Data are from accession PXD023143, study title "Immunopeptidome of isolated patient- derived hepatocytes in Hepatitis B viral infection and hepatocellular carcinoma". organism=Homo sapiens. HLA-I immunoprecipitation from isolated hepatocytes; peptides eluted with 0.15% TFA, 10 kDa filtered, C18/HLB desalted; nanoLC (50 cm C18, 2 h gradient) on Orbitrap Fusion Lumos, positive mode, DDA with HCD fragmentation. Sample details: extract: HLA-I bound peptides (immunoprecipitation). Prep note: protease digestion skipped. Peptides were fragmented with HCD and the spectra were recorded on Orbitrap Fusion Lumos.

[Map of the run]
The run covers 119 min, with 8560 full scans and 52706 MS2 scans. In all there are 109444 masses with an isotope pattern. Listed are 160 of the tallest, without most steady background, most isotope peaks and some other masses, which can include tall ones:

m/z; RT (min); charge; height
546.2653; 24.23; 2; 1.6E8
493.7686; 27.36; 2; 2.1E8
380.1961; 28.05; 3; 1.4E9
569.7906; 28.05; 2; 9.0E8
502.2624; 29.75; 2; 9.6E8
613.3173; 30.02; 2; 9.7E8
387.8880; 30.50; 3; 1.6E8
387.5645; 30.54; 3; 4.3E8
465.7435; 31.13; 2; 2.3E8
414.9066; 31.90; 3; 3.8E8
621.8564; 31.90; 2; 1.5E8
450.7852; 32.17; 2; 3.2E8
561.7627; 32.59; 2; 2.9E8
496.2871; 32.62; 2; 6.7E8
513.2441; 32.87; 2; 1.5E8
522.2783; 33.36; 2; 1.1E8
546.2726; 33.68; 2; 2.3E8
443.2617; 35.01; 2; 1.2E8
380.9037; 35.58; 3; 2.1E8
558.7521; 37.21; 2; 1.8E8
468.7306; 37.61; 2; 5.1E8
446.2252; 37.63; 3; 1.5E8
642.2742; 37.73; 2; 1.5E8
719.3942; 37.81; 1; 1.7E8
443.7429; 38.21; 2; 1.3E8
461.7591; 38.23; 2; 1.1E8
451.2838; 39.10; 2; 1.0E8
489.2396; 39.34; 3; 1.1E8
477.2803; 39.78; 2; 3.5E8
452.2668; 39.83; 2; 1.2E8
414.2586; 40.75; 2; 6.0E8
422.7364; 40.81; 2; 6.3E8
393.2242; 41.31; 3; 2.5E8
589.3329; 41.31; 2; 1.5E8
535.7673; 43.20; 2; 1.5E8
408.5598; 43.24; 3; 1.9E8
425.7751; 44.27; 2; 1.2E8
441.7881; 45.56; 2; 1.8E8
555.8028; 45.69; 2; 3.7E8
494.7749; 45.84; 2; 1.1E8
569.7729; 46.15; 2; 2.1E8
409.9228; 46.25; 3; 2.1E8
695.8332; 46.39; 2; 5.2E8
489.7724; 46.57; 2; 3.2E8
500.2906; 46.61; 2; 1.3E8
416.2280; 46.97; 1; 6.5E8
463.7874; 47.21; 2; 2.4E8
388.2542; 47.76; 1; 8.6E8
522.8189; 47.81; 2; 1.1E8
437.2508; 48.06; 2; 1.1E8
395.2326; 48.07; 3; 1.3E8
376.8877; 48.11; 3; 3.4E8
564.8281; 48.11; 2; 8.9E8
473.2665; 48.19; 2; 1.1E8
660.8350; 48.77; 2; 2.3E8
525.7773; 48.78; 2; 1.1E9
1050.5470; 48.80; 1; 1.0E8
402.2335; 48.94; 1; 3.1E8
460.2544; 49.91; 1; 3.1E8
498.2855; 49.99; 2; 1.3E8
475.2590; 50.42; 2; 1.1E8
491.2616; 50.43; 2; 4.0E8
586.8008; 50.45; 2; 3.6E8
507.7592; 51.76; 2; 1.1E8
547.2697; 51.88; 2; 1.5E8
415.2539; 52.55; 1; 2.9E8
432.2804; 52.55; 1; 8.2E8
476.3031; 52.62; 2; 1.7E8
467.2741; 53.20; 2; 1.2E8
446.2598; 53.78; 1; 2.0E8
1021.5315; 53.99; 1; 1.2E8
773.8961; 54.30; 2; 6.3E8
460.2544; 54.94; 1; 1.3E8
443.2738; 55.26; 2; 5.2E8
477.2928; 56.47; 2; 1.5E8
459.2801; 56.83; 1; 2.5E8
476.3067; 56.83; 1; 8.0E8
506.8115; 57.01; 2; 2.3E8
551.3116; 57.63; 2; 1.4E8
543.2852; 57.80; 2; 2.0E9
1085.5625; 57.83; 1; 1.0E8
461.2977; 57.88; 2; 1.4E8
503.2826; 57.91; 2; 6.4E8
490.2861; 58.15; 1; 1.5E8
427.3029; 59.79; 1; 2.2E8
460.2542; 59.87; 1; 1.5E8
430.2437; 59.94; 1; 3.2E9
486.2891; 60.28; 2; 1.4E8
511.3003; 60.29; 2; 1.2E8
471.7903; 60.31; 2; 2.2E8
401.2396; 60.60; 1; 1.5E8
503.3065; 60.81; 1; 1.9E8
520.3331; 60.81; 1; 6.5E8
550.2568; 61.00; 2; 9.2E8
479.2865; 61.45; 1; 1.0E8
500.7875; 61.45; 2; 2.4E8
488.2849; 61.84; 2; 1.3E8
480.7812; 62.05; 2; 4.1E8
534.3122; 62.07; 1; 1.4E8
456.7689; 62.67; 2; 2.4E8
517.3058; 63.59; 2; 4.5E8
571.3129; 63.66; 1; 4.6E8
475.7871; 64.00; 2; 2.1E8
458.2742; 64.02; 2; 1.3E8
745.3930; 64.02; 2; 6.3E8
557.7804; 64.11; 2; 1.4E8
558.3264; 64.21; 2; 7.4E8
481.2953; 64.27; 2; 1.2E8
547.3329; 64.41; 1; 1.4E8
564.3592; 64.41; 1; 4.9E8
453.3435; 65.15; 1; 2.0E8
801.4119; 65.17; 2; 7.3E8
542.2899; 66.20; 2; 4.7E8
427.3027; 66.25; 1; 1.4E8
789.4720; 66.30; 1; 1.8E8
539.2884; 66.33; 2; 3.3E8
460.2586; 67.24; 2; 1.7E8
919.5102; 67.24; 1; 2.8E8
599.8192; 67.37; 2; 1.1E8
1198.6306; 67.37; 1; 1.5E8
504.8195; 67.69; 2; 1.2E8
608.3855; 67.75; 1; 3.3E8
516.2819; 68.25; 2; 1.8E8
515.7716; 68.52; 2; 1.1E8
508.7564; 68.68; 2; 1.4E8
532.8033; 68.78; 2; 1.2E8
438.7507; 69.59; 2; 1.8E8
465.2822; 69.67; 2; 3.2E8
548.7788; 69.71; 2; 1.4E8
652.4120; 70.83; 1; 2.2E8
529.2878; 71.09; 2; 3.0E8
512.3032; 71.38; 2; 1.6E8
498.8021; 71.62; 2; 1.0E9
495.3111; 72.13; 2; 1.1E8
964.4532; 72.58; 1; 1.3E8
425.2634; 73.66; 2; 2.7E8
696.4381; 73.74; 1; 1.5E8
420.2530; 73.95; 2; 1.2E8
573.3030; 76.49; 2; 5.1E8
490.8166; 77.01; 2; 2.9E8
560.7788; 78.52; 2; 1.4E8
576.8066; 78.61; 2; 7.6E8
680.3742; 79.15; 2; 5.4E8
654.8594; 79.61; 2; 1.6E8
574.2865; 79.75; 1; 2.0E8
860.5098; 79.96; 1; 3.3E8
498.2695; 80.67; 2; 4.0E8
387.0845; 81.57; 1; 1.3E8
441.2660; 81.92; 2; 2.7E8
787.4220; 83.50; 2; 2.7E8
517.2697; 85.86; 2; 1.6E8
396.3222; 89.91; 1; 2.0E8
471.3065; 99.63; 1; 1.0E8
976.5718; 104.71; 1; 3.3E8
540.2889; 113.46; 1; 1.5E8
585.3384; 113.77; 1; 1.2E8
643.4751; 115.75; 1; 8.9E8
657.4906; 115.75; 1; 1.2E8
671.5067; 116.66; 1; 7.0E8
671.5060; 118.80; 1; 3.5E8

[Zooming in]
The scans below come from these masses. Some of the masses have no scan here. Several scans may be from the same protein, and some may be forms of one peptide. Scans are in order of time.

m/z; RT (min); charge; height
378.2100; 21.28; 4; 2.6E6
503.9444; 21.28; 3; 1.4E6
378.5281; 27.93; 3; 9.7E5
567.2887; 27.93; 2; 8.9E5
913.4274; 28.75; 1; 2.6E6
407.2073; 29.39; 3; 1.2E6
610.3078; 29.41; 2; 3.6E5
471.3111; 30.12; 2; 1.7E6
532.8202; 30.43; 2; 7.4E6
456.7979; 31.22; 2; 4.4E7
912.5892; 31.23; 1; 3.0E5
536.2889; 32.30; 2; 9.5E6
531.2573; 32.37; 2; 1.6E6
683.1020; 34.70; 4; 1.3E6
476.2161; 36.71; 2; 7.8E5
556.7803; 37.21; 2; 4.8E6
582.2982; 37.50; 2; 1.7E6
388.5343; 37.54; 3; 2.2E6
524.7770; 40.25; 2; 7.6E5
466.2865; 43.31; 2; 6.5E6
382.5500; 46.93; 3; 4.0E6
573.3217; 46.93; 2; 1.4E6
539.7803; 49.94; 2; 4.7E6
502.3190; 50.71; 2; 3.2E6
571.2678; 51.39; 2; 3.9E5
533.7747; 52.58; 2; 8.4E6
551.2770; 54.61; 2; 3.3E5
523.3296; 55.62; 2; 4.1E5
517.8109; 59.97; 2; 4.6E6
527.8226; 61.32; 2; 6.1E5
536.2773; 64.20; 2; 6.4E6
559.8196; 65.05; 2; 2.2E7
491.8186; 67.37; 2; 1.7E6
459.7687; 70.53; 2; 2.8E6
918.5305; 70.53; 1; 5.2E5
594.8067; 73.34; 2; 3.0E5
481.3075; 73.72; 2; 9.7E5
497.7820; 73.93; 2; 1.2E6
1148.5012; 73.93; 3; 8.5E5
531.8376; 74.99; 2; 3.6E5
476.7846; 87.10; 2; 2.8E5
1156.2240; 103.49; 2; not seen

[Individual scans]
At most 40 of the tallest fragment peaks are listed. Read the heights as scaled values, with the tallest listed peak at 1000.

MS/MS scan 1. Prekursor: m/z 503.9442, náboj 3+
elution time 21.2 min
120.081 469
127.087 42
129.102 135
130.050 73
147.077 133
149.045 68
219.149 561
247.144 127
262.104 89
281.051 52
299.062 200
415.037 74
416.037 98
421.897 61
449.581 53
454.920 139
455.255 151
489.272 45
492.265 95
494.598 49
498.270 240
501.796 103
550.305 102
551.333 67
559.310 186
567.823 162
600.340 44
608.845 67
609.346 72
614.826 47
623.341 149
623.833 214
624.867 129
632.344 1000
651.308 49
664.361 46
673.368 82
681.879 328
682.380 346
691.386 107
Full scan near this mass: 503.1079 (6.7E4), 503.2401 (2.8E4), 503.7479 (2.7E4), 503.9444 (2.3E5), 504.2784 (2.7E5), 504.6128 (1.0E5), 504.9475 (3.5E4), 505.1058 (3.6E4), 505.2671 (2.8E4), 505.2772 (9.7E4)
Top hit: FVEKRKANFKDQ
Match confidence: 0.99
From: Enoyl-CoA hydratase, mitochondrial (ECHS1, P30084)
Marked peaks: 632.344 is y10^2, 219.149 is a2, 120.081 is immonium F, 682.380 is b11^2, 681.879 is y11^2, 498.270 is parent-17^3, 623.833 is y10-17^2, 559.310 is y9-17^2, 567.823 is y9^2, 455.255 is y11^3 M+1, 623.341 is y10-18^2, 454.920 is y11^3, 147.077 is y1, 624.867 is b10^2, 247.144 is b2, 262.104 is y2, 673.368 is b11-18^2, 130.050 is y1-17, 421.897 is y10^3, 651.308 is y5

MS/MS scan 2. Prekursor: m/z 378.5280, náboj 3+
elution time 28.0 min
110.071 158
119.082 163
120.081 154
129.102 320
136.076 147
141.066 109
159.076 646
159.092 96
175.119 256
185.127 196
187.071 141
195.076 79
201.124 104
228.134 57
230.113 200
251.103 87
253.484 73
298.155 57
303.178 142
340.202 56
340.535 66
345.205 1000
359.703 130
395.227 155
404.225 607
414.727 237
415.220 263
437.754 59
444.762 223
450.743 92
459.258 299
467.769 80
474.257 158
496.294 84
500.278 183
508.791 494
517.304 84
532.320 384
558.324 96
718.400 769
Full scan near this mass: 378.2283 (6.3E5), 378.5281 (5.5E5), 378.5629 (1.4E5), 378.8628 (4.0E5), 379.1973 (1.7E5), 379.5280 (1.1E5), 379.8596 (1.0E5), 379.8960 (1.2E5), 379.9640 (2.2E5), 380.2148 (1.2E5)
Top hit: DATQWKTQR
Match confidence: 0.99
From: Serine-protein kinase ATM (ATM, Q13315)
Marked peaks: 718.400 is y5, 159.076 is a2, 404.225 is y3, 532.320 is y4, 415.220 is y6-17^2, 175.119 is y1, 414.727 is y6-18^2, 230.113 is internal-TQ, 474.257 is y7^2, 303.178 is y2, 187.071 is b2, 359.703 is y5^2, 159.092 is immonium W

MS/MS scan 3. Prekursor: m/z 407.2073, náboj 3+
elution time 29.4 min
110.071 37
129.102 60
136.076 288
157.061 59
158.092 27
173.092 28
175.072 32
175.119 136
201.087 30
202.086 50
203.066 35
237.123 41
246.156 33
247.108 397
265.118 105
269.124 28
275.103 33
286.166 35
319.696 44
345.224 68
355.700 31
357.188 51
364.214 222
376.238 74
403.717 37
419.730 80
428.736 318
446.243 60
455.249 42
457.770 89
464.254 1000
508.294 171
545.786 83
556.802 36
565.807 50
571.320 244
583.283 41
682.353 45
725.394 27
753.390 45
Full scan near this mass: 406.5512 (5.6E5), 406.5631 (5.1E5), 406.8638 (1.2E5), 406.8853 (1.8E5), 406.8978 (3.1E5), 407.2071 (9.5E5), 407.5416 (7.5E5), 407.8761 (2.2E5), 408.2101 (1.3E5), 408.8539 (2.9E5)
Top hit: EYAERPEVAR
Match confidence: 0.99
From: Rho guanine nucleotide exchange factor 18 (ARHGEF18, Q6ZSZ5)
Marked peaks: 464.254 is y8^2, 428.736 is y7^2, 136.076 is immonium Y, 571.320 is y5, 364.214 is y6^2, 175.119 is y1, 265.118 is a2, 545.786 is y9^2, 419.730 is y7-18^2, 345.224 is y3, 357.188 is internal-AER, 455.249 is y8-18^2, 286.166 is y5^2, 246.156 is y2, 275.103 is b2-18, 355.700 is y6-17^2, 201.087 is internal-AE, 173.092 is internal-AE-28, 158.092 is y1-17

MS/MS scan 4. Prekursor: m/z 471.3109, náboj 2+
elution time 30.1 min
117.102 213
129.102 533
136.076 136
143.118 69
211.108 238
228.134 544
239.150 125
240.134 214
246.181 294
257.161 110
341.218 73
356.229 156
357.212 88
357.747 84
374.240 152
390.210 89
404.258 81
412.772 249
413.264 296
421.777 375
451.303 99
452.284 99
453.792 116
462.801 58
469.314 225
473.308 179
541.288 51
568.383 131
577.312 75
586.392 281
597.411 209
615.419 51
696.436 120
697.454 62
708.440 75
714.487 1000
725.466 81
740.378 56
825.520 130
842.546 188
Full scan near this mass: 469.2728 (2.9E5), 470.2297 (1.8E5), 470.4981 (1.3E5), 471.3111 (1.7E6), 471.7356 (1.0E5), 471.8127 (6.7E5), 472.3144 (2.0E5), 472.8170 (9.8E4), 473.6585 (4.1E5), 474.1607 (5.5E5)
Top hit: VQKLVQKV
Match confidence: 0.99
From: Vacuole membrane protein 1 (VMP1, Q96GC9)
Marked peaks: 714.487 is y6, 228.134 is b2, 421.777 is y7^2, 413.264 is y7-17^2, 246.181 is y2, 586.392 is y5, 412.772 is b7^2, 211.108 is b2-17, 469.314 is b4, 842.546 is y7, 473.308 is y4, 356.229 is b3, 374.240 is y3, 568.383 is b5, 825.520 is y7-17, 696.436 is b6, 257.161 is internal-QK, 452.284 is b4-17, 451.303 is b4-18, 357.212 is y3-17, 357.747 is y6^2, 404.258 is b7-17^2, 341.218 is internal-LVQ, 697.454 is y6-17, 462.801 is parent-17^2

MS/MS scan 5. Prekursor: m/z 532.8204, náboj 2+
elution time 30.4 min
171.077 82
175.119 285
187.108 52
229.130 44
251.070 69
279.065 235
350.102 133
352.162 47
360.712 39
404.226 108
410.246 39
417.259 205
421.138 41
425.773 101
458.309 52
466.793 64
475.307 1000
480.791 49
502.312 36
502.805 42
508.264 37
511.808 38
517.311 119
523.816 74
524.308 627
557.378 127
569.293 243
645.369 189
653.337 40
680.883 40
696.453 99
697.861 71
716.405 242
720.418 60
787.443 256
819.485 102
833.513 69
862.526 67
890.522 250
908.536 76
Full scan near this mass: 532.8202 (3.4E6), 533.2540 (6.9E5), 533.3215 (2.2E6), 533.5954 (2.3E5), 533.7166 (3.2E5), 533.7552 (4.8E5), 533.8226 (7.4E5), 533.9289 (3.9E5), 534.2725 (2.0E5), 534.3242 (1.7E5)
Top hit: DVHRVLVAR
Match confidence: 0.99
From: Serine-protein kinase ATM (ATM, Q13315)
Marked peaks: 475.307 is y8^2, 524.308 is parent-17^2, 175.119 is y1, 890.522 is b8, 417.259 is y7-17^2, 557.378 is y5, 819.485 is b7, 425.773 is y7^2, 696.453 is y6-17, 523.816 is parent-18^2, 833.513 is y7-17, 862.526 is a8, 466.793 is y8-17^2, 720.418 is b6, 187.108 is a2, 458.309 is y4, 352.162 is b3, 229.130 is y2-17, 360.712 is b6^2, 410.246 is b7^2, 508.264 is b4

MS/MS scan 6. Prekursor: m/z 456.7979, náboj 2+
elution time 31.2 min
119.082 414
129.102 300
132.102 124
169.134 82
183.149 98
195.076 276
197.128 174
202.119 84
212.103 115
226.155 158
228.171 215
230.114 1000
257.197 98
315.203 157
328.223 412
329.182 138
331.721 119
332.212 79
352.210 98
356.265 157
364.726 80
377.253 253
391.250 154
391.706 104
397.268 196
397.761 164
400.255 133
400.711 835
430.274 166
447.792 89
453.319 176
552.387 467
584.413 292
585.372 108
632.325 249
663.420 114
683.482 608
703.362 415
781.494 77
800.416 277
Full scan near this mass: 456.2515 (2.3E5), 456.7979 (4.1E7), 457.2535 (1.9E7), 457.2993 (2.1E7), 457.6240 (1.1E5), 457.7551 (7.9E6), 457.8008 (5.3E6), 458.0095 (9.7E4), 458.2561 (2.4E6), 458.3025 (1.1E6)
Top hit: TQVKKPVI
Match confidence: 0.99
From: Enoyl-CoA hydratase, mitochondrial (ECHS1, P30084)
Marked peaks: 230.114 is b2, 683.482 is y6, 328.223 is y3, 584.413 is y5, 453.319 is internal-VKKP, 397.761 is y7-17^2, 356.265 is internal-VKK, 391.250 is b7^2, 329.182 is b3, 132.102 is y1, 212.103 is b2-18, 585.372 is b5, 447.792 is parent-18^2, 202.119 is a2, 781.494 is b7

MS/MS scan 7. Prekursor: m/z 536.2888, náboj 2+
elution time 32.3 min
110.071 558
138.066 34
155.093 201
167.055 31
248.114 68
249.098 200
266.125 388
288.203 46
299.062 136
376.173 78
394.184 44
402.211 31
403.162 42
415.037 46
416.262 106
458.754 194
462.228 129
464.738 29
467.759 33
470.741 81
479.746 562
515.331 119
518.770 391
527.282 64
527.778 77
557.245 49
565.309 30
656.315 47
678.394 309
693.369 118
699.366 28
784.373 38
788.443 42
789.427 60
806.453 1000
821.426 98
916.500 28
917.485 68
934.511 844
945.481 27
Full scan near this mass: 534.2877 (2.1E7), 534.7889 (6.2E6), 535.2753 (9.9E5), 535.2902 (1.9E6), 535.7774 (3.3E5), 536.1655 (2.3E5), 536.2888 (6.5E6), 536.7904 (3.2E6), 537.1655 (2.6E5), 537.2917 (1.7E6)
Top hit: HQQYVQRI
Match confidence: 0.99
From: Vacuole membrane protein 1 (VMP1, Q96GC9)
Marked peaks: 806.453 is y6, 934.511 is y7, 110.071 is immonium H, 266.125 is b2, 678.394 is y5, 249.098 is b2-17, 462.228 is b7-17^2, 515.331 is y4, 416.262 is y3, 470.741 is b7^2, 376.173 is b3-18, 527.778 is parent-17^2, 917.485 is y7-17, 248.114 is b2-18, 527.282 is parent-18^2, 789.427 is y6-17, 557.245 is b4, 656.315 is b5, 288.203 is y2, 394.184 is b3, 784.373 is b6, 467.759 is y7^2

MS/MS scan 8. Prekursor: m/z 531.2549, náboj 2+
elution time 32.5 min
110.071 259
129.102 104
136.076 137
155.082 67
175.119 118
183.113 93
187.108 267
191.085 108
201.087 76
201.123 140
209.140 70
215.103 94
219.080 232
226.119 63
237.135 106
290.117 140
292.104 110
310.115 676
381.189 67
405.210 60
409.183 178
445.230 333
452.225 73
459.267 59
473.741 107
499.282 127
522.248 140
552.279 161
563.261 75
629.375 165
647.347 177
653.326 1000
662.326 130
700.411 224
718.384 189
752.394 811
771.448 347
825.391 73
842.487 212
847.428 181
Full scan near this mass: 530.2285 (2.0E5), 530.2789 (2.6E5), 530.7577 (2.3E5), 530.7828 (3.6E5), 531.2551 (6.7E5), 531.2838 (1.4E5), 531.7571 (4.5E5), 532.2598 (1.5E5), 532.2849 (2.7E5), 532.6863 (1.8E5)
Top hit: DGHVTFTER
Match confidence: 0.99
From: Transport and Golgi organization protein 2 homolog (TANGO2, Q6ICL3)
Marked peaks: 653.326 is y5, 752.394 is y6, 310.115 is b3, 445.230 is y7^2, 110.071 is immonium H, 409.183 is b4, 552.279 is y4, 522.248 is parent-18^2, 201.123 is internal-VT, 175.119 is y1, 292.104 is b3-18, 473.741 is y8^2, 237.135 is internal-HV, 183.113 is internal-VT-18, 209.140 is internal-HV-28, 381.189 is a4, 405.210 is y3

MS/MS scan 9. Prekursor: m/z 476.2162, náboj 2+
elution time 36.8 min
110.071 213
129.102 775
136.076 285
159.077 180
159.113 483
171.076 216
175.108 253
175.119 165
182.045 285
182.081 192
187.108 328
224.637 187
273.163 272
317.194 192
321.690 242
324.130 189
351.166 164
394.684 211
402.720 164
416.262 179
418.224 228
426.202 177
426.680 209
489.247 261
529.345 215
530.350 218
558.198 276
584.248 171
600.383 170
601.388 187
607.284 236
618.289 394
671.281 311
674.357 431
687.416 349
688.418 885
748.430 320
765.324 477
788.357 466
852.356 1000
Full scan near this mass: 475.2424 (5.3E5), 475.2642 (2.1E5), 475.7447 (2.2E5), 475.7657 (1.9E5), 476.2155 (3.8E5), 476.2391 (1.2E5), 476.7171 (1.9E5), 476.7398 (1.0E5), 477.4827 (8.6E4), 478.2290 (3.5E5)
Top hit: VSM[Oxidation]EGHLY
Match confidence: 0.99
From: Transport and Golgi organization protein 2 homolog (TANGO2, Q6ICL3)
Marked peaks: 852.356 is y7, 159.113 is a2, 765.324 is y6, 788.357 is y7-64, 618.289 is y5, 187.108 is b2, 136.076 is immonium Y, 489.247 is y4, 110.071 is immonium H, 394.684 is y7-64^2, 426.680 is y7^2, 182.081 is y1, 324.130 is internal-EGH
Probable co-eluting peptide: DM[Oxidation]SALVAAR (2+, m/z 475.24): 175.119 is y1, 317.194 is y3, 416.262 is y4, 529.345 is y5, 600.383 is y6, 687.416 is y7

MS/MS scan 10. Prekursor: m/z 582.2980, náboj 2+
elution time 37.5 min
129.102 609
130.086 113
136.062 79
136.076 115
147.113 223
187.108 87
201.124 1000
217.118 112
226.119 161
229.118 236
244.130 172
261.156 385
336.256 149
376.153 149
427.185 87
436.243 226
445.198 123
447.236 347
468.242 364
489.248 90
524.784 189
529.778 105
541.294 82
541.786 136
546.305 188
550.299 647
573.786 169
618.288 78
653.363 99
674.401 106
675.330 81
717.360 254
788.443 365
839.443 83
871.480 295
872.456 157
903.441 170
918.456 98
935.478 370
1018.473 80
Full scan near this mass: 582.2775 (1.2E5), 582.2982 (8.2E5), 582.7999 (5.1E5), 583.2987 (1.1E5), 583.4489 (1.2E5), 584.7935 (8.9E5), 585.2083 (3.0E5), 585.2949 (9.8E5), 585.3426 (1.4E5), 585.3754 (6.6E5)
Top hit: DIM[Oxidation]NKVWNK
Match confidence: 0.99
From: Intermembrane lipid transfer protein VPS13B (VPS13B, Q7Z7G8)
Marked peaks: 201.124 is a2, 550.299 is parent-64^2, 129.102 is y1-18, 261.156 is y2, 935.478 is y7, 788.443 is y6, 468.242 is y7^2, 447.236 is y3, 871.480 is y7-64, 717.360 is b6, 229.118 is b2, 436.243 is y7-64^2, 147.113 is y1, 524.784 is y8^2, 546.305 is y4, 244.130 is y2-17, 903.441 is b7, 573.786 is parent-17^2, 376.153 is b3, 130.086 is y1-17, 674.401 is y5, 653.363 is b6-64, 918.456 is y7-17, 489.248 is internal-M[Oxidation]NKV, 839.443 is b7-64, 618.288 is b5

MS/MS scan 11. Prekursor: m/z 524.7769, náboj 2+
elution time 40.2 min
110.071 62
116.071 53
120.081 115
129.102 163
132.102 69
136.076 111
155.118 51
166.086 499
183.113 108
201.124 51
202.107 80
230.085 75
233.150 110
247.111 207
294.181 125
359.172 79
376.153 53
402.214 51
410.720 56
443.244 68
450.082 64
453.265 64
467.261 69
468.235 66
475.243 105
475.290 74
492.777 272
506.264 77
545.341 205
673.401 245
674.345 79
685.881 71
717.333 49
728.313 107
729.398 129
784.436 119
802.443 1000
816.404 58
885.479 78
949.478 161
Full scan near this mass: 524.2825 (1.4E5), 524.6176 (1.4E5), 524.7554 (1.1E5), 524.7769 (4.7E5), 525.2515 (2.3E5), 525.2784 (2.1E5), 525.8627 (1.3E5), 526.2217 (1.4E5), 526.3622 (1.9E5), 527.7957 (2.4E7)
Top hit: VM[Oxidation]EQGRVTI
Match confidence: 0.99
From: DNA replication licensing factor MCM3 (MCM3, P25205)
Marked peaks: 802.443 is y7, 492.777 is parent-64^2, 673.401 is y6, 247.111 is b2, 545.341 is y5, 949.478 is y8, 784.436 is y7-18, 233.150 is y2, 183.113 is b2-64, 475.243 is y8^2, 359.172 is b6^2, 885.479 is y8-64, 132.102 is y1, 443.244 is y8-64^2, 816.404 is b7, 376.153 is b3, 201.124 is internal-VT, 717.333 is b6

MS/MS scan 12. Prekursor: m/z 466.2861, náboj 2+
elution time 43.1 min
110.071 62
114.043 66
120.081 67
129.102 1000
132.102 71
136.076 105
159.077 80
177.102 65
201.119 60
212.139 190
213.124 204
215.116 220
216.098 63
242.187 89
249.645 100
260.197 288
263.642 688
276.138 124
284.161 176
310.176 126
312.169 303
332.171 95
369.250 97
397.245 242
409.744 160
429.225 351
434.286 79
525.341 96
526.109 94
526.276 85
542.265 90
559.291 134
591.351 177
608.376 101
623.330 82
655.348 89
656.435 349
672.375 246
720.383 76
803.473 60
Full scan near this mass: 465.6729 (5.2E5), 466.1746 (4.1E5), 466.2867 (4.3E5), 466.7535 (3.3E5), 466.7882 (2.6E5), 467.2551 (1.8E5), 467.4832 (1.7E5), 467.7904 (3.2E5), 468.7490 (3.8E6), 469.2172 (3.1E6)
Top hit: KM[Oxidation]PSVIKI
Match confidence: 0.99
From: Intermembrane lipid transfer protein VPS13B (VPS13B, Q7Z7G8)
Marked peaks: 656.435 is y6, 260.197 is y2, 672.375 is b6, 397.245 is internal-PSVI, 212.139 is b2-64, 284.161 is internal-PSV, 559.291 is b5, 276.138 is b2, 608.376 is b6-64, 525.341 is internal-PSVIK, 542.265 is b5-17, 242.187 is y2-18, 655.348 is b6-17, 434.286 is parent-64^2, 132.102 is y1, 803.473 is y7

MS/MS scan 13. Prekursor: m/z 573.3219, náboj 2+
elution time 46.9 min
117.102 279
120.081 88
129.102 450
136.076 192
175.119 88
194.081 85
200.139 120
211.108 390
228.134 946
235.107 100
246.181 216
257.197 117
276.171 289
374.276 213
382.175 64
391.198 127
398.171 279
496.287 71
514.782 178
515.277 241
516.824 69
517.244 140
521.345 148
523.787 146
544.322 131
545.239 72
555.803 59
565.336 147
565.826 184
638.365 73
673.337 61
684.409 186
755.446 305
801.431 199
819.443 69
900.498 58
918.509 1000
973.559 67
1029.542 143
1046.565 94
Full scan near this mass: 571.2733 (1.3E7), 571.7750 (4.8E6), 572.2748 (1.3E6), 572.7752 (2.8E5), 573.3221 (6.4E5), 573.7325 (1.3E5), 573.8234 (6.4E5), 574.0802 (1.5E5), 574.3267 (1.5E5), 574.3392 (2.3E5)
Top hit: VQYAYFKKV
Match confidence: 0.99
From: DNA replication licensing factor MCM3 (MCM3, P25205)
Marked peaks: 918.509 is y7, 228.134 is b2, 211.108 is b2-17, 755.446 is y6, 276.171 is internal-FK, 398.171 is internal-YAY, 515.277 is y8-17^2, 246.181 is y2, 374.276 is y3, 136.076 is immonium Y, 684.409 is y5, 514.782 is b8^2, 521.345 is y4, 523.787 is y8^2, 1029.542 is y8-17, 391.198 is b3, 200.139 is a2, 257.197 is internal-KK, 235.107 is internal-YA, 1046.565 is y8, 120.081 is immonium F, 545.239 is internal-YAYF, 382.175 is internal-AYF

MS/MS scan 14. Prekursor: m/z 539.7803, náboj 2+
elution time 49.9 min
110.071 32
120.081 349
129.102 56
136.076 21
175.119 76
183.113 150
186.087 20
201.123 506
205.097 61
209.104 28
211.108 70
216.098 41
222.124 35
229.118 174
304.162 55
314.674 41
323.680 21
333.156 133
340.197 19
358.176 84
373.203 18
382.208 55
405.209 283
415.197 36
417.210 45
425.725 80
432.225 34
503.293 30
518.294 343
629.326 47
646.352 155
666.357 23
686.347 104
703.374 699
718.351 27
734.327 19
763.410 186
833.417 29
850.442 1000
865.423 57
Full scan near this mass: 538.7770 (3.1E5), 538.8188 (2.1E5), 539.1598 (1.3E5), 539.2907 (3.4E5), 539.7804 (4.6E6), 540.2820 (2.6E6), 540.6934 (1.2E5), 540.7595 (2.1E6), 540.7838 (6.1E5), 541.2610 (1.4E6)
Top hit: EVFGQITER
Match confidence: 0.99
From: E3 ubiquitin-protein ligase HECW2 (HECW2, Q9P2P5)
Marked peaks: 850.442 is y7, 703.374 is y6, 201.123 is a2, 120.081 is immonium F, 518.294 is y4, 405.209 is y3, 229.118 is b2, 646.352 is y5, 333.156 is internal-FGQ, 686.347 is y6-17, 358.176 is b3-18, 425.725 is y7^2, 175.119 is y1, 211.108 is b2-18, 205.097 is internal-FG, 304.162 is y2, 629.326 is y5-17, 417.210 is y7-17^2, 314.674 is y5-18^2, 415.197 is b4-18, 432.225 is internal-VFGQ, 833.417 is y7-17, 323.680 is y5^2, 186.087 is internal-GQ

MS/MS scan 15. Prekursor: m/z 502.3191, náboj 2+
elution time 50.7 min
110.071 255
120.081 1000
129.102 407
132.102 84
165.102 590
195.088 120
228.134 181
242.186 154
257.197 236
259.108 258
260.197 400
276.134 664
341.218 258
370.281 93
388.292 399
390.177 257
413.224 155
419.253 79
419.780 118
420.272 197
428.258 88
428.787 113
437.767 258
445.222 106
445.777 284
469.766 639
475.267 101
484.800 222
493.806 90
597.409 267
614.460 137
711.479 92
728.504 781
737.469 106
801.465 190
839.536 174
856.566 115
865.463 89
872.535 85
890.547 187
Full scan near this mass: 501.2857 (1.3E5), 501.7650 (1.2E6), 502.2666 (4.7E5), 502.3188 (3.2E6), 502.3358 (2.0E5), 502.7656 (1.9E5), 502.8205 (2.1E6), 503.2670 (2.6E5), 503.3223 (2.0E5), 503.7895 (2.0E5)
Top hit: FQNLIKKI
Match confidence: 0.99
From: Rho guanine nucleotide exchange factor 18 (ARHGEF18, Q6ZSZ5)
Marked peaks: 120.081 is immonium F, 728.504 is y6, 276.134 is b2, 260.197 is y2, 388.292 is y3, 341.218 is internal-NLI, 259.108 is b2-17, 390.177 is b3, 257.197 is internal-KK, 420.272 is y7-17^2, 228.134 is internal-NL, 839.536 is y7-17, 242.186 is y2-18, 614.460 is y5, 856.566 is y7, 428.787 is y7^2, 370.281 is y3-18, 711.479 is y6-17, 493.806 is parent-17^2, 428.258 is b7-17^2, 872.535 is b7, 132.102 is y1

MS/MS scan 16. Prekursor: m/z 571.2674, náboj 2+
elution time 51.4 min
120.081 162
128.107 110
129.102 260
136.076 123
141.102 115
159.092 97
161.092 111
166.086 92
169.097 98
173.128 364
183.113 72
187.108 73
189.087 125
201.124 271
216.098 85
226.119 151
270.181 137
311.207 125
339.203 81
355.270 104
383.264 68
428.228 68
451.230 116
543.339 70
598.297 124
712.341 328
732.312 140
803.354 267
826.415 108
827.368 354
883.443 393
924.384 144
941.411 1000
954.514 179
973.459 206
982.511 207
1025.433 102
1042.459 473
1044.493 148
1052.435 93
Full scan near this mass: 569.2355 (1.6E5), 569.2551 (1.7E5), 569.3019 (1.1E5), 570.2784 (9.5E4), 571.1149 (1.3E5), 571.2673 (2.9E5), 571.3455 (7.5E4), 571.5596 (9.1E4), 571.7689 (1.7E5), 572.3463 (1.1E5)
Top hit: VTNDNFREF
Match confidence: 0.99
From: NEDD4-binding protein 1 (N4BP1, O75113)
Marked peaks: 941.411 is y7, 1042.459 is y8, 173.128 is a2, 827.368 is y6, 712.341 is y5, 201.124 is b2, 120.081 is immonium F, 924.384 is y7-17, 598.297 is y4, 451.230 is y3, 1025.433 is y8-17, 166.086 is y1, 216.098 is internal-TN, 183.113 is b2-18

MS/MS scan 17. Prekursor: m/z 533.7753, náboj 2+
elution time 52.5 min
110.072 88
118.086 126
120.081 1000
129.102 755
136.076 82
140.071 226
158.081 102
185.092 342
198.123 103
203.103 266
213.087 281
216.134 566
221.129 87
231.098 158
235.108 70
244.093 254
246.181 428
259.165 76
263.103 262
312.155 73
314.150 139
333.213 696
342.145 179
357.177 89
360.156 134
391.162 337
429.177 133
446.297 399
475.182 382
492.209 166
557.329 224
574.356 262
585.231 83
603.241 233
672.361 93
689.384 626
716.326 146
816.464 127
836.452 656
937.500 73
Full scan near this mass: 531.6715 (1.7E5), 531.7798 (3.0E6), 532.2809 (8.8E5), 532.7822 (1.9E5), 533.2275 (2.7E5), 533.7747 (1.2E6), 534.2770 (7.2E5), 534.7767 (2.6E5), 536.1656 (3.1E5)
Top hit: ETFDQISKV
Match confidence: 0.99
From: Multimerin-2 (MMRN2, Q9H8L6)
Marked peaks: 120.081 is immonium F, 333.213 is y3, 836.452 is y7, 689.384 is y6, 216.134 is internal-SK, 246.181 is y2, 446.297 is y4, 475.182 is b4-18, 391.162 is internal-FDQ, 213.087 is b2-18, 203.103 is a2, 263.103 is internal-FD, 574.356 is y5, 244.093 is internal-DQ, 603.241 is b5-18, 557.329 is y5-17, 492.209 is internal-TFDQ, 231.098 is b2, 716.326 is b6-18, 360.156 is b3-18, 118.086 is y1, 198.123 is internal-SK-18, 672.361 is y6-17, 357.177 is internal-DQI, 937.500 is y8, 235.108 is internal-FD-28

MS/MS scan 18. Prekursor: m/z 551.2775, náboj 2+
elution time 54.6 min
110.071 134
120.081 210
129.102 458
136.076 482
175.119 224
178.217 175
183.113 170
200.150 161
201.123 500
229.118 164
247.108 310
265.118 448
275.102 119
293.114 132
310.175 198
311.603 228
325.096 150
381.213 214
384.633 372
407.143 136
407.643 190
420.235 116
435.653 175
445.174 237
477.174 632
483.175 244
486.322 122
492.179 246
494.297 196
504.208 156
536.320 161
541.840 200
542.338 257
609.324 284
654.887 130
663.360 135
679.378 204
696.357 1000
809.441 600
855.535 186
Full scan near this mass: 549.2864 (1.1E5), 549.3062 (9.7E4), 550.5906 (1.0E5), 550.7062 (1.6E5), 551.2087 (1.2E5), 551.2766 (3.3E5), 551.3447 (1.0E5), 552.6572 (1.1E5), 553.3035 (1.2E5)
Top hit: EYLSDIAYK
Match confidence: 0.99
From: Bifunctional 3'-5' exonuclease/ATP-dependent helicase WRN (WRN, Q14191)
Marked peaks: 696.357 is y6, 809.441 is y7, 136.076 is immonium Y, 129.102 is y1-18, 265.118 is a2, 609.324 is y5, 381.213 is y3, 310.175 is y2, 494.297 is y4, 293.114 is b2, 275.102 is b2-18

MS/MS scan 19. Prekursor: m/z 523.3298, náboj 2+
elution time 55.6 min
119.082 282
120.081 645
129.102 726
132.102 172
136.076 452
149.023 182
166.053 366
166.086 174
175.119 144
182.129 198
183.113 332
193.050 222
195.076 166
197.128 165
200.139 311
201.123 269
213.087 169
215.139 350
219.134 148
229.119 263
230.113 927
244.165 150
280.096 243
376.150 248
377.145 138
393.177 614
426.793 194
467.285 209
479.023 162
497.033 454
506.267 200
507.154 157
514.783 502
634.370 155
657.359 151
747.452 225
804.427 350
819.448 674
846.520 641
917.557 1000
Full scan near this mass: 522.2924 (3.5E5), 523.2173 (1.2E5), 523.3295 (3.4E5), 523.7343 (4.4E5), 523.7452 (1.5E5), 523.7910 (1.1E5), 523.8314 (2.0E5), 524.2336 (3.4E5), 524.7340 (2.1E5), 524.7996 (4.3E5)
Top hit: KAVIRVNVF
Match confidence: 0.99
From: RNA cytidine acetyltransferase (NAT10, Q9H0A0)
Marked peaks: 917.557 is y8, 120.081 is immonium F, 846.520 is y7, 183.113 is b2-17, 200.139 is b2, 747.452 is y6, 182.129 is b2-18, 166.086 is y1, 634.370 is y5

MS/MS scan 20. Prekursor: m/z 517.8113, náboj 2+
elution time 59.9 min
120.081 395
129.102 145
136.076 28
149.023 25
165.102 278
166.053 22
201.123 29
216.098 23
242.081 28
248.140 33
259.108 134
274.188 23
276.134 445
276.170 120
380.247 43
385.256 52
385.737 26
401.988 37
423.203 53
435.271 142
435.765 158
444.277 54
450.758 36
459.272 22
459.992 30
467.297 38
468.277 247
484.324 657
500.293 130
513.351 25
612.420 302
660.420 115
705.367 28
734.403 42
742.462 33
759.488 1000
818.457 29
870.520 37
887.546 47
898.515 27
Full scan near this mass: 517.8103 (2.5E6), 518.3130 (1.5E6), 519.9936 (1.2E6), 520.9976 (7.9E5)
Top hit: FQFKPIRV
Match confidence: 0.99
From: RNA demethylase ALKBH5 (ALKBH5, Q6P6C2)
Marked peaks: 759.488 is y6, 484.324 is y4, 276.134 is b2, 120.081 is immonium F, 612.420 is y5, 435.765 is y7-17^2, 259.108 is b2-17, 276.170 is internal-FK, 444.277 is y7^2, 423.203 is b3, 887.546 is y7, 380.247 is y6^2, 467.297 is y4-17, 870.520 is y7-17, 450.758 is b7-17^2, 742.462 is y6-17, 248.140 is a2, 274.188 is y2, 459.272 is b7^2

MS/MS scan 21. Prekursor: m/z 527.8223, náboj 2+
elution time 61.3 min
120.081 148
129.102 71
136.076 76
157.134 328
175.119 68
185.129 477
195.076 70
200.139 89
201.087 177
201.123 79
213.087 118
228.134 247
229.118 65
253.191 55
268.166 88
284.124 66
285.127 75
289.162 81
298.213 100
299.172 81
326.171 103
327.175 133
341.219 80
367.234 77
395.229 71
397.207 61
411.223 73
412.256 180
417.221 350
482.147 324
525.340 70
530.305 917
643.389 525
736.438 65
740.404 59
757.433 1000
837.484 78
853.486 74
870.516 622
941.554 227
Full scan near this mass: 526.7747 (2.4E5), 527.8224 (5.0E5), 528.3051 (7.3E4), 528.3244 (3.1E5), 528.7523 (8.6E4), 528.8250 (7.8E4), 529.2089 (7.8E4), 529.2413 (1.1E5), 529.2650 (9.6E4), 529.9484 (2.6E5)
Top hit: LALNIIQNR
Match confidence: 0.99
From: RNA cytidine acetyltransferase (NAT10, Q9H0A0)
Marked peaks: 757.433 is y6, 530.305 is y4, 870.516 is y7, 643.389 is y5, 185.129 is b2, 417.221 is y3, 157.134 is a2, 228.134 is internal-LN, 941.554 is y8, 412.256 is b4, 298.213 is b3, 200.139 is internal-LN-28, 299.172 is internal-ALN, 289.162 is y2, 341.219 is internal-LNI, 853.486 is y7-17, 395.229 is b4-17, 525.340 is b5, 175.119 is y1, 740.404 is y6-17

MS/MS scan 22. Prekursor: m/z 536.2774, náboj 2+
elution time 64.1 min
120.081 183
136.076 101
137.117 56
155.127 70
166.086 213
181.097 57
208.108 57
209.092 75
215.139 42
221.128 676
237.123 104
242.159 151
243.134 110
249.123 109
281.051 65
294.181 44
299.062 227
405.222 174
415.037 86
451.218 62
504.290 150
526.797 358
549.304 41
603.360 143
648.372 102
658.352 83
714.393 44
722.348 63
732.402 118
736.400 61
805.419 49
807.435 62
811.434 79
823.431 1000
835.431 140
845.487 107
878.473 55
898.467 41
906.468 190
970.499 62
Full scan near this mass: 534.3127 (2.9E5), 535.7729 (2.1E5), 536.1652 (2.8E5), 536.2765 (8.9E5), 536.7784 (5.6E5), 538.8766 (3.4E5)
Top hit: TFSERTLAF
Match confidence: 0.99
From: Coagulation factor VII (F7, P08709)
Marked peaks: 823.431 is y7, 221.128 is a2, 166.086 is y1, 906.468 is b8, 120.081 is immonium F, 835.431 is b7, 249.123 is b2, 237.123 is y2, 722.348 is b6, 970.499 is y8, 807.435 is a7, 736.400 is y6, 878.473 is a8, 805.419 is y7-18, 215.139 is internal-TL

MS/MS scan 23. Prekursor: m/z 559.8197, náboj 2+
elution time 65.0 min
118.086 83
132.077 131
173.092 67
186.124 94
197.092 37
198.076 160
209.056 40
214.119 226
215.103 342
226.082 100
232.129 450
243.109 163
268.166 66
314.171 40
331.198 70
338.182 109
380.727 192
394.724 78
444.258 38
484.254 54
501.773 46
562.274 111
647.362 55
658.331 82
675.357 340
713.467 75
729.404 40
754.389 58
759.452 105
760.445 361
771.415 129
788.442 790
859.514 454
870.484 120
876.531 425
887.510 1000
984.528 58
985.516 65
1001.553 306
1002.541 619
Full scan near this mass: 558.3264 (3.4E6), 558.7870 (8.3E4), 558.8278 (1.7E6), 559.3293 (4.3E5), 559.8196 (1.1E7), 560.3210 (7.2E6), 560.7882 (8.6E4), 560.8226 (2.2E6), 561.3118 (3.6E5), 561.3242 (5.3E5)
Top hit: NQYRLIVNV
Match confidence: 0.99
From: DNA replication licensing factor MCM3 (MCM3, P25205)
Marked peaks: 887.510 is b7, 788.442 is b6, 859.514 is a7, 232.129 is y2, 876.531 is y7, 760.445 is a6, 215.103 is y2-17, 675.357 is b5, 1001.553 is b8, 214.119 is y2-18, 243.109 is b2, 771.415 is b6-17, 870.484 is b7-17, 562.274 is b4, 338.182 is b5^2, 226.082 is b2-17, 118.086 is y1, 658.331 is b5-17, 394.724 is b6^2, 713.467 is y6, 331.198 is y3, 984.528 is b8-17, 647.362 is a5, 314.171 is y3-17, 444.258 is b7^2

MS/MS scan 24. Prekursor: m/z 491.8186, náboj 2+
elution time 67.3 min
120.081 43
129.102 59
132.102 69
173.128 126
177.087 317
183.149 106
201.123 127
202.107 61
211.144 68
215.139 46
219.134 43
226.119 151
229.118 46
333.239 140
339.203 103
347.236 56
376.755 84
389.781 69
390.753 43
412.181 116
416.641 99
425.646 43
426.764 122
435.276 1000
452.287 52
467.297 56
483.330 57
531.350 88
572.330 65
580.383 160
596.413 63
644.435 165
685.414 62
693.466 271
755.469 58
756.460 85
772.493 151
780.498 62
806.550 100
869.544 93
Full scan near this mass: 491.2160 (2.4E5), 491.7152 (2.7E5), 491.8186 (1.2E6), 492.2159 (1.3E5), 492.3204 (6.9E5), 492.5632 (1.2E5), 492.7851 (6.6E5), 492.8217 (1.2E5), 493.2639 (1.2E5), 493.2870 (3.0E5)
Top hit: LPQIKIISA
Match confidence: 0.99
From: Intermembrane lipid transfer protein VPS13B (VPS13B, Q7Z7G8)
Marked peaks: 435.276 is y8^2, 177.087 is y2, 693.466 is b6, 644.435 is y6, 580.383 is b5, 226.119 is internal-PQ, 772.493 is y7, 201.123 is internal-IS, 173.128 is internal-IS-28, 426.764 is y8-17^2, 183.149 is a2, 339.203 is b3, 806.550 is b7, 869.544 is y8, 531.350 is y5, 211.144 is b2, 755.469 is y7-17, 483.330 is internal-QIKI, 347.236 is b6^2, 467.297 is internal-PQIK, 452.287 is b4

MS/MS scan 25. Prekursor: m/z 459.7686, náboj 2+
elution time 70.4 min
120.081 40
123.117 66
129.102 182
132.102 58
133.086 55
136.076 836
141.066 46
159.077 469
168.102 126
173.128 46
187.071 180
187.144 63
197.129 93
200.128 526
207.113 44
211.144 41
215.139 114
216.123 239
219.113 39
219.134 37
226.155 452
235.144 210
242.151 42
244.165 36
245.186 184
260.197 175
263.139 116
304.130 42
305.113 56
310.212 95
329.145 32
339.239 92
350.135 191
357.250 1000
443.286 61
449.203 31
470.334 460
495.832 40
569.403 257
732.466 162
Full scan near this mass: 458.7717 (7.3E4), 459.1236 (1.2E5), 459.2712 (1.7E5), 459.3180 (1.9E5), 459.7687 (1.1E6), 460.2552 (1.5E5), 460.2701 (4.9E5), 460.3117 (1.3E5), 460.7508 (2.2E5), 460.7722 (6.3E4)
Top hit: DAYVLPKL
Match confidence: 0.99
From: Small ribosomal subunit protein eS26 (RPS26, P62854) (or a close relative)
Marked peaks: 357.250 is y3, 136.076 is immonium Y, 159.077 is a2, 470.334 is y4, 226.155 is internal-PK, 569.403 is y5, 235.144 is internal-YV-28, 350.135 is b3, 187.071 is b2, 260.197 is y2, 732.466 is y6, 263.139 is internal-YV, 310.212 is internal-VLP, 339.239 is y3-18, 132.102 is y1, 211.144 is internal-LP, 449.203 is b4

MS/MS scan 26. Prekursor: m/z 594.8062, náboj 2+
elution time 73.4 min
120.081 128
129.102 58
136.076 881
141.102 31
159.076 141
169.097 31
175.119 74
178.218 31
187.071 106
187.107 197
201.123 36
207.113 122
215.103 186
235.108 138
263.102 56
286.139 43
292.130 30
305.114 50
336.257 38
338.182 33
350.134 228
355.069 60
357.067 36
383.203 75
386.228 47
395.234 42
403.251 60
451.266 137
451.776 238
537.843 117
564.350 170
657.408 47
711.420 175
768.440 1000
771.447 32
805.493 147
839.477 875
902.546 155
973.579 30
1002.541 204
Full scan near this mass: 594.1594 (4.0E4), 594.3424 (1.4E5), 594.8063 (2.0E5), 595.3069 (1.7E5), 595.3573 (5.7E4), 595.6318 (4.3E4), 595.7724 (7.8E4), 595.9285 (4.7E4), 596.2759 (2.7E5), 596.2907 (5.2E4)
Top hit: DAYAGFIIYR
Match confidence: 0.99
From: Bifunctional 3'-5' exonuclease/ATP-dependent helicase WRN (WRN, Q14191)
Marked peaks: 768.440 is y6, 136.076 is immonium Y, 839.477 is y7, 350.134 is b3, 1002.541 is y8, 711.420 is y5, 564.350 is y4, 159.076 is a2, 235.108 is internal-AY, 451.266 is y3, 120.081 is immonium F, 207.113 is internal-AY-28, 187.071 is b2, 175.119 is y1, 338.182 is y2, 292.130 is internal-YAG
Probable co-eluting peptide: DVAPPLIVHNI (2+, m/z 594.34): 215.103 is b2, 286.139 is b3, 383.203 is y3, 805.493 is y7, 902.546 is y8, 973.579 is y9

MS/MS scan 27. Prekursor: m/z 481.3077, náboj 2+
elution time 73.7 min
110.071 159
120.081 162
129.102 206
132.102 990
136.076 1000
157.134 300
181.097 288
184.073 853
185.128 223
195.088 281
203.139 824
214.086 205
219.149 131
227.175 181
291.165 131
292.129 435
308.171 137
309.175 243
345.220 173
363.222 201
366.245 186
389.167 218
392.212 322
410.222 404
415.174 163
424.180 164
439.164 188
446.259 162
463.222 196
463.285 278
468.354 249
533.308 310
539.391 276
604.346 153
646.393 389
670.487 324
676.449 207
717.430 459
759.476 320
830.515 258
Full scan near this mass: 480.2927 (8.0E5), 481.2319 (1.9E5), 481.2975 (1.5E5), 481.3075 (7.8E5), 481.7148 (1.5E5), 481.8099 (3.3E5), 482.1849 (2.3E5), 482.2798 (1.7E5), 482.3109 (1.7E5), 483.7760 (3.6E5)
Top hit: YQKILLAI
Match confidence: 0.99
From: Serine-protein kinase ATM (ATM, Q13315)
Marked peaks: 136.076 is immonium Y, 132.102 is y1, 203.139 is y2, 292.129 is b2, 646.393 is b5, 670.487 is y6, 759.476 is b6, 533.308 is b4, 830.515 is b7, 468.354 is internal-KILL, 185.128 is y2-18

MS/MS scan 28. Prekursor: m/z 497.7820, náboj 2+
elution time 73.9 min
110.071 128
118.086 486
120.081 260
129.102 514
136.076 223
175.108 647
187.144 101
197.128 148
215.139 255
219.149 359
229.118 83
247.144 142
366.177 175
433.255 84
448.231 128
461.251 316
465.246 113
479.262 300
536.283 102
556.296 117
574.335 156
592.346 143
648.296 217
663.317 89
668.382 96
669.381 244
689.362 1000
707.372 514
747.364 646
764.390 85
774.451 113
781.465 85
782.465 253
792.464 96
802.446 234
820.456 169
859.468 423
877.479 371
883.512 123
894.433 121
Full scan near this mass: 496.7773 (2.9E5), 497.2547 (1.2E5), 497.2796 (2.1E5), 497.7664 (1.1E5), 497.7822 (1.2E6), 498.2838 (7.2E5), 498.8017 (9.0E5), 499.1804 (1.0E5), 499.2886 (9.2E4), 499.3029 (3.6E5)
Top hit: ELVHIDLGV
Match confidence: 0.99
From: Serine-protein kinase ATM (ATM, Q13315)
Marked peaks: 689.362 is b6-18, 175.108 is y2, 707.372 is b6, 118.086 is y1, 859.468 is b8-18, 877.479 is b8, 461.251 is b4-18, 479.262 is b4, 215.139 is a2, 802.446 is b7-18, 366.177 is internal-HID, 820.456 is b7, 574.335 is b5-18, 592.346 is b5, 110.071 is immonium H, 465.246 is internal-VHID, 792.464 is a7, 229.118 is internal-ID

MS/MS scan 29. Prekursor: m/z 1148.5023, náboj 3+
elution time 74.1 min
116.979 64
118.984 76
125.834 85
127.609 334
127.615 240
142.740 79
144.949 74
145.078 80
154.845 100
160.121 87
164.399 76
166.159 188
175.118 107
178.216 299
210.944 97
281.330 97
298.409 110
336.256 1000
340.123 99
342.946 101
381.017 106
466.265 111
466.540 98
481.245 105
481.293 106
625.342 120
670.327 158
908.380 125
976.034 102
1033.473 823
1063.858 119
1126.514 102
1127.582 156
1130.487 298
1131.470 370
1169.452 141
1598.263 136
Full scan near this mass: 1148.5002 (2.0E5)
Top hit: unidentified

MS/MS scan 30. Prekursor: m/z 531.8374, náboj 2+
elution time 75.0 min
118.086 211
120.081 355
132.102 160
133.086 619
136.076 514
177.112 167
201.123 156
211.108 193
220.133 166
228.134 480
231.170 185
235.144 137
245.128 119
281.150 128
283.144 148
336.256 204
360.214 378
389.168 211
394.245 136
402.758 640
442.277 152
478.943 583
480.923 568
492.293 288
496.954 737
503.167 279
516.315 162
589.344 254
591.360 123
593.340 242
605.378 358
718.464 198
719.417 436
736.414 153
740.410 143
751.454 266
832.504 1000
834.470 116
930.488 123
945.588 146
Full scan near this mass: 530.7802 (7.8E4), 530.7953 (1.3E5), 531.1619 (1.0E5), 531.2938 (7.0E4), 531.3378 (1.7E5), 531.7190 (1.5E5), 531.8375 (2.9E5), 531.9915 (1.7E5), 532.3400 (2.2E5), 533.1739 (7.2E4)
Top hit: VQLLHQLIV
Match confidence: 0.95
From: Intermembrane lipid transfer protein VPS13B (VPS13B, Q7Z7G8)
Marked peaks: 832.504 is b7, 228.134 is b2, 719.417 is b6, 360.214 is b6^2, 492.293 is internal-QLLH, 118.086 is y1, 211.108 is b2-17, 231.170 is y2, 945.588 is b8, 591.360 is b5

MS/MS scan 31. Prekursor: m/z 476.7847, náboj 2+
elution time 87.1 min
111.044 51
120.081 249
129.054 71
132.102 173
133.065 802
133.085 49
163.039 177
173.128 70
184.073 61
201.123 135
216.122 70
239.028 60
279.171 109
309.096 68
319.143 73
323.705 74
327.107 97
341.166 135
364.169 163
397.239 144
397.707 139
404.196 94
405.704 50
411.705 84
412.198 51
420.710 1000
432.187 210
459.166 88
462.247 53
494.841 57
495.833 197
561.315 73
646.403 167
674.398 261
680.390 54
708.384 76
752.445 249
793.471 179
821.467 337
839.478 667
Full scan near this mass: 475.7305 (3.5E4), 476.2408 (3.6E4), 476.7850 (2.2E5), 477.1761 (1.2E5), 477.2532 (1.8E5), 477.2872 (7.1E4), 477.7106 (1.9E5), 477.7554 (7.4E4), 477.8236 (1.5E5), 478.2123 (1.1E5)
Top hit: ISFRGLFI
Match confidence: 0.99
From: Peroxiredoxin-1 (PRDX1, Q06830)
Marked peaks: 839.478 is y7, 821.467 is b7, 674.398 is b6, 752.445 is y6, 120.081 is immonium F, 793.471 is a7, 132.102 is y1, 646.403 is a6, 201.123 is b2, 279.171 is y2, 561.315 is b5, 173.128 is a2

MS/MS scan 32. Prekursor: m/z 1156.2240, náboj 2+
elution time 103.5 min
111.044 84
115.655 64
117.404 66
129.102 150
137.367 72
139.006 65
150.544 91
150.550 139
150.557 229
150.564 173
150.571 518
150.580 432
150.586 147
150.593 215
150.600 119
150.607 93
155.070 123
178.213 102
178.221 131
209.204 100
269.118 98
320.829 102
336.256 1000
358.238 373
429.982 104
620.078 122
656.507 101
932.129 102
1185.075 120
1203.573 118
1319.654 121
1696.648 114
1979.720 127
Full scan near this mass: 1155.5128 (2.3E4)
Top hit: not identified

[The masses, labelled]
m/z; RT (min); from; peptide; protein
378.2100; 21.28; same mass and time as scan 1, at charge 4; FVEKRKANFKDQ; ECHS1
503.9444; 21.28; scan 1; FVEKRKANFKDQ; ECHS1
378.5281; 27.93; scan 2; DATQWKTQR; ATM
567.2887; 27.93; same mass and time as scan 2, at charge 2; DATQWKTQR; ATM
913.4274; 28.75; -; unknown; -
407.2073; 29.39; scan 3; EYAERPEVAR; ARHGEF18
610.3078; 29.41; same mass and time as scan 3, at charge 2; EYAERPEVAR; ARHGEF18
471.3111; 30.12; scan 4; VQKLVQKV; VMP1
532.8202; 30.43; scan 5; DVHRVLVAR; ATM
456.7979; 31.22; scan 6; TQVKKPVI; ECHS1
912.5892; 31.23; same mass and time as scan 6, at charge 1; TQVKKPVI; ECHS1
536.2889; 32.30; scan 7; HQQYVQRI; VMP1
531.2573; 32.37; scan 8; DGHVTFTER; TANGO2
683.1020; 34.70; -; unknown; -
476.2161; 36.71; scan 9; VSM[Oxidation]EGHLY; TANGO2
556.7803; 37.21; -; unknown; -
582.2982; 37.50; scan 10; DIM[Oxidation]NKVWNK; VPS13B
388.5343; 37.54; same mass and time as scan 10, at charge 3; DIM[Oxidation]NKVWNK; VPS13B
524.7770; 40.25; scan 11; VM[Oxidation]EQGRVTI; MCM3
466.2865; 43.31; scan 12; KM[Oxidation]PSVIKI; VPS13B
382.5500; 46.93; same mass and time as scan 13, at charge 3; VQYAYFKKV; MCM3
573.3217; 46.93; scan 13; VQYAYFKKV; MCM3
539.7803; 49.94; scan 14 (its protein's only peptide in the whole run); EVFGQITER; HECW2 (rests on one peptide)
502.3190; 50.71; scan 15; FQNLIKKI; ARHGEF18
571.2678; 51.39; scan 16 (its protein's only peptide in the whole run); VTNDNFREF; N4BP1 (rests on one peptide)
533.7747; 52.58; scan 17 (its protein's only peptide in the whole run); ETFDQISKV; MMRN2 (rests on one peptide)
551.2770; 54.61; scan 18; EYLSDIAYK; WRN
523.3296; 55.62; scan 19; KAVIRVNVF; NAT10
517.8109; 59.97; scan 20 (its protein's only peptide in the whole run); FQFKPIRV; ALKBH5 (rests on one peptide)
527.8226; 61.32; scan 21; LALNIIQNR; NAT10
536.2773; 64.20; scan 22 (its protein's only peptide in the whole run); TFSERTLAF; F7 (rests on one peptide)
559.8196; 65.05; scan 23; NQYRLIVNV; MCM3
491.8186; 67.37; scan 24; LPQIKIISA; VPS13B
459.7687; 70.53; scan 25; DAYVLPKL; RPS26 (or a close relative)
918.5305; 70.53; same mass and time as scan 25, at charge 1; DAYVLPKL; RPS26 (or a close relative)
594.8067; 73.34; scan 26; DAYAGFIIYR; WRN
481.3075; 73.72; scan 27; YQKILLAI; ATM
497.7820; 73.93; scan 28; ELVHIDLGV; ATM
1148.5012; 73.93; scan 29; unknown; -
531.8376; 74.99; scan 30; VQLLHQLIV; VPS13B
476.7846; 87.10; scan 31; ISFRGLFI; PRDX1
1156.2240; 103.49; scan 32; unknown; -

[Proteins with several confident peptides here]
- Scans 1 and 6: 2 peptides of Enoyl-CoA hydratase, mitochondrial (ECHS1, P30084). These scans cover residues 124-131 and 279-290 of its 290 residues.
- Scans 2, 5, 27 and 28: 4 peptides of Serine-protein kinase ATM (ATM, Q13315). These scans cover residues 181-189, 1415-1422, 2634-2642 and 2884-2892 of its 3056 residues.
- Scans 3 and 15: 2 peptides of Rho guanine nucleotide exchange factor 18 (ARHGEF18, Q6ZSZ5). These scans cover residues 574-581 and 1190-1199 of its 1361 residues.
- Scans 4 and 7: 2 peptides of Vacuole membrane protein 1 (VMP1, Q96GC9). These scans cover residues 99-106 and 248-255 of its 406 residues.
- Scans 8 and 9: 2 peptides of Transport and Golgi organization protein 2 homolog (TANGO2, Q6ICL3). These scans cover residues 109-116 and 247-255 of its 276 residues.
- Scans 10, 12, 24 and 30: 4 peptides of Intermembrane lipid transfer protein VPS13B (VPS13B, Q7Z7G8). These scans cover residues 248-255, 1118-1126, 1231-1239 and 1743-1751 of its 4022 residues.
- Scans 11, 13 and 23: 3 peptides of DNA replication licensing factor MCM3 (MCM3, P25205). These scans cover residues 43-51, 425-433 and 649-657 of its 808 residues.
- Scans 18 and 26: 2 peptides of Bifunctional 3'-5' exonuclease/ATP-dependent helicase WRN (WRN, Q14191). These scans cover residues 216-225 and 412-420 of its 1432 residues.
- Scans 19 and 21: 2 peptides of RNA cytidine acetyltransferase (NAT10, Q9H0A0). These scans cover residues 353-361 and 790-798 of its 1025 residues.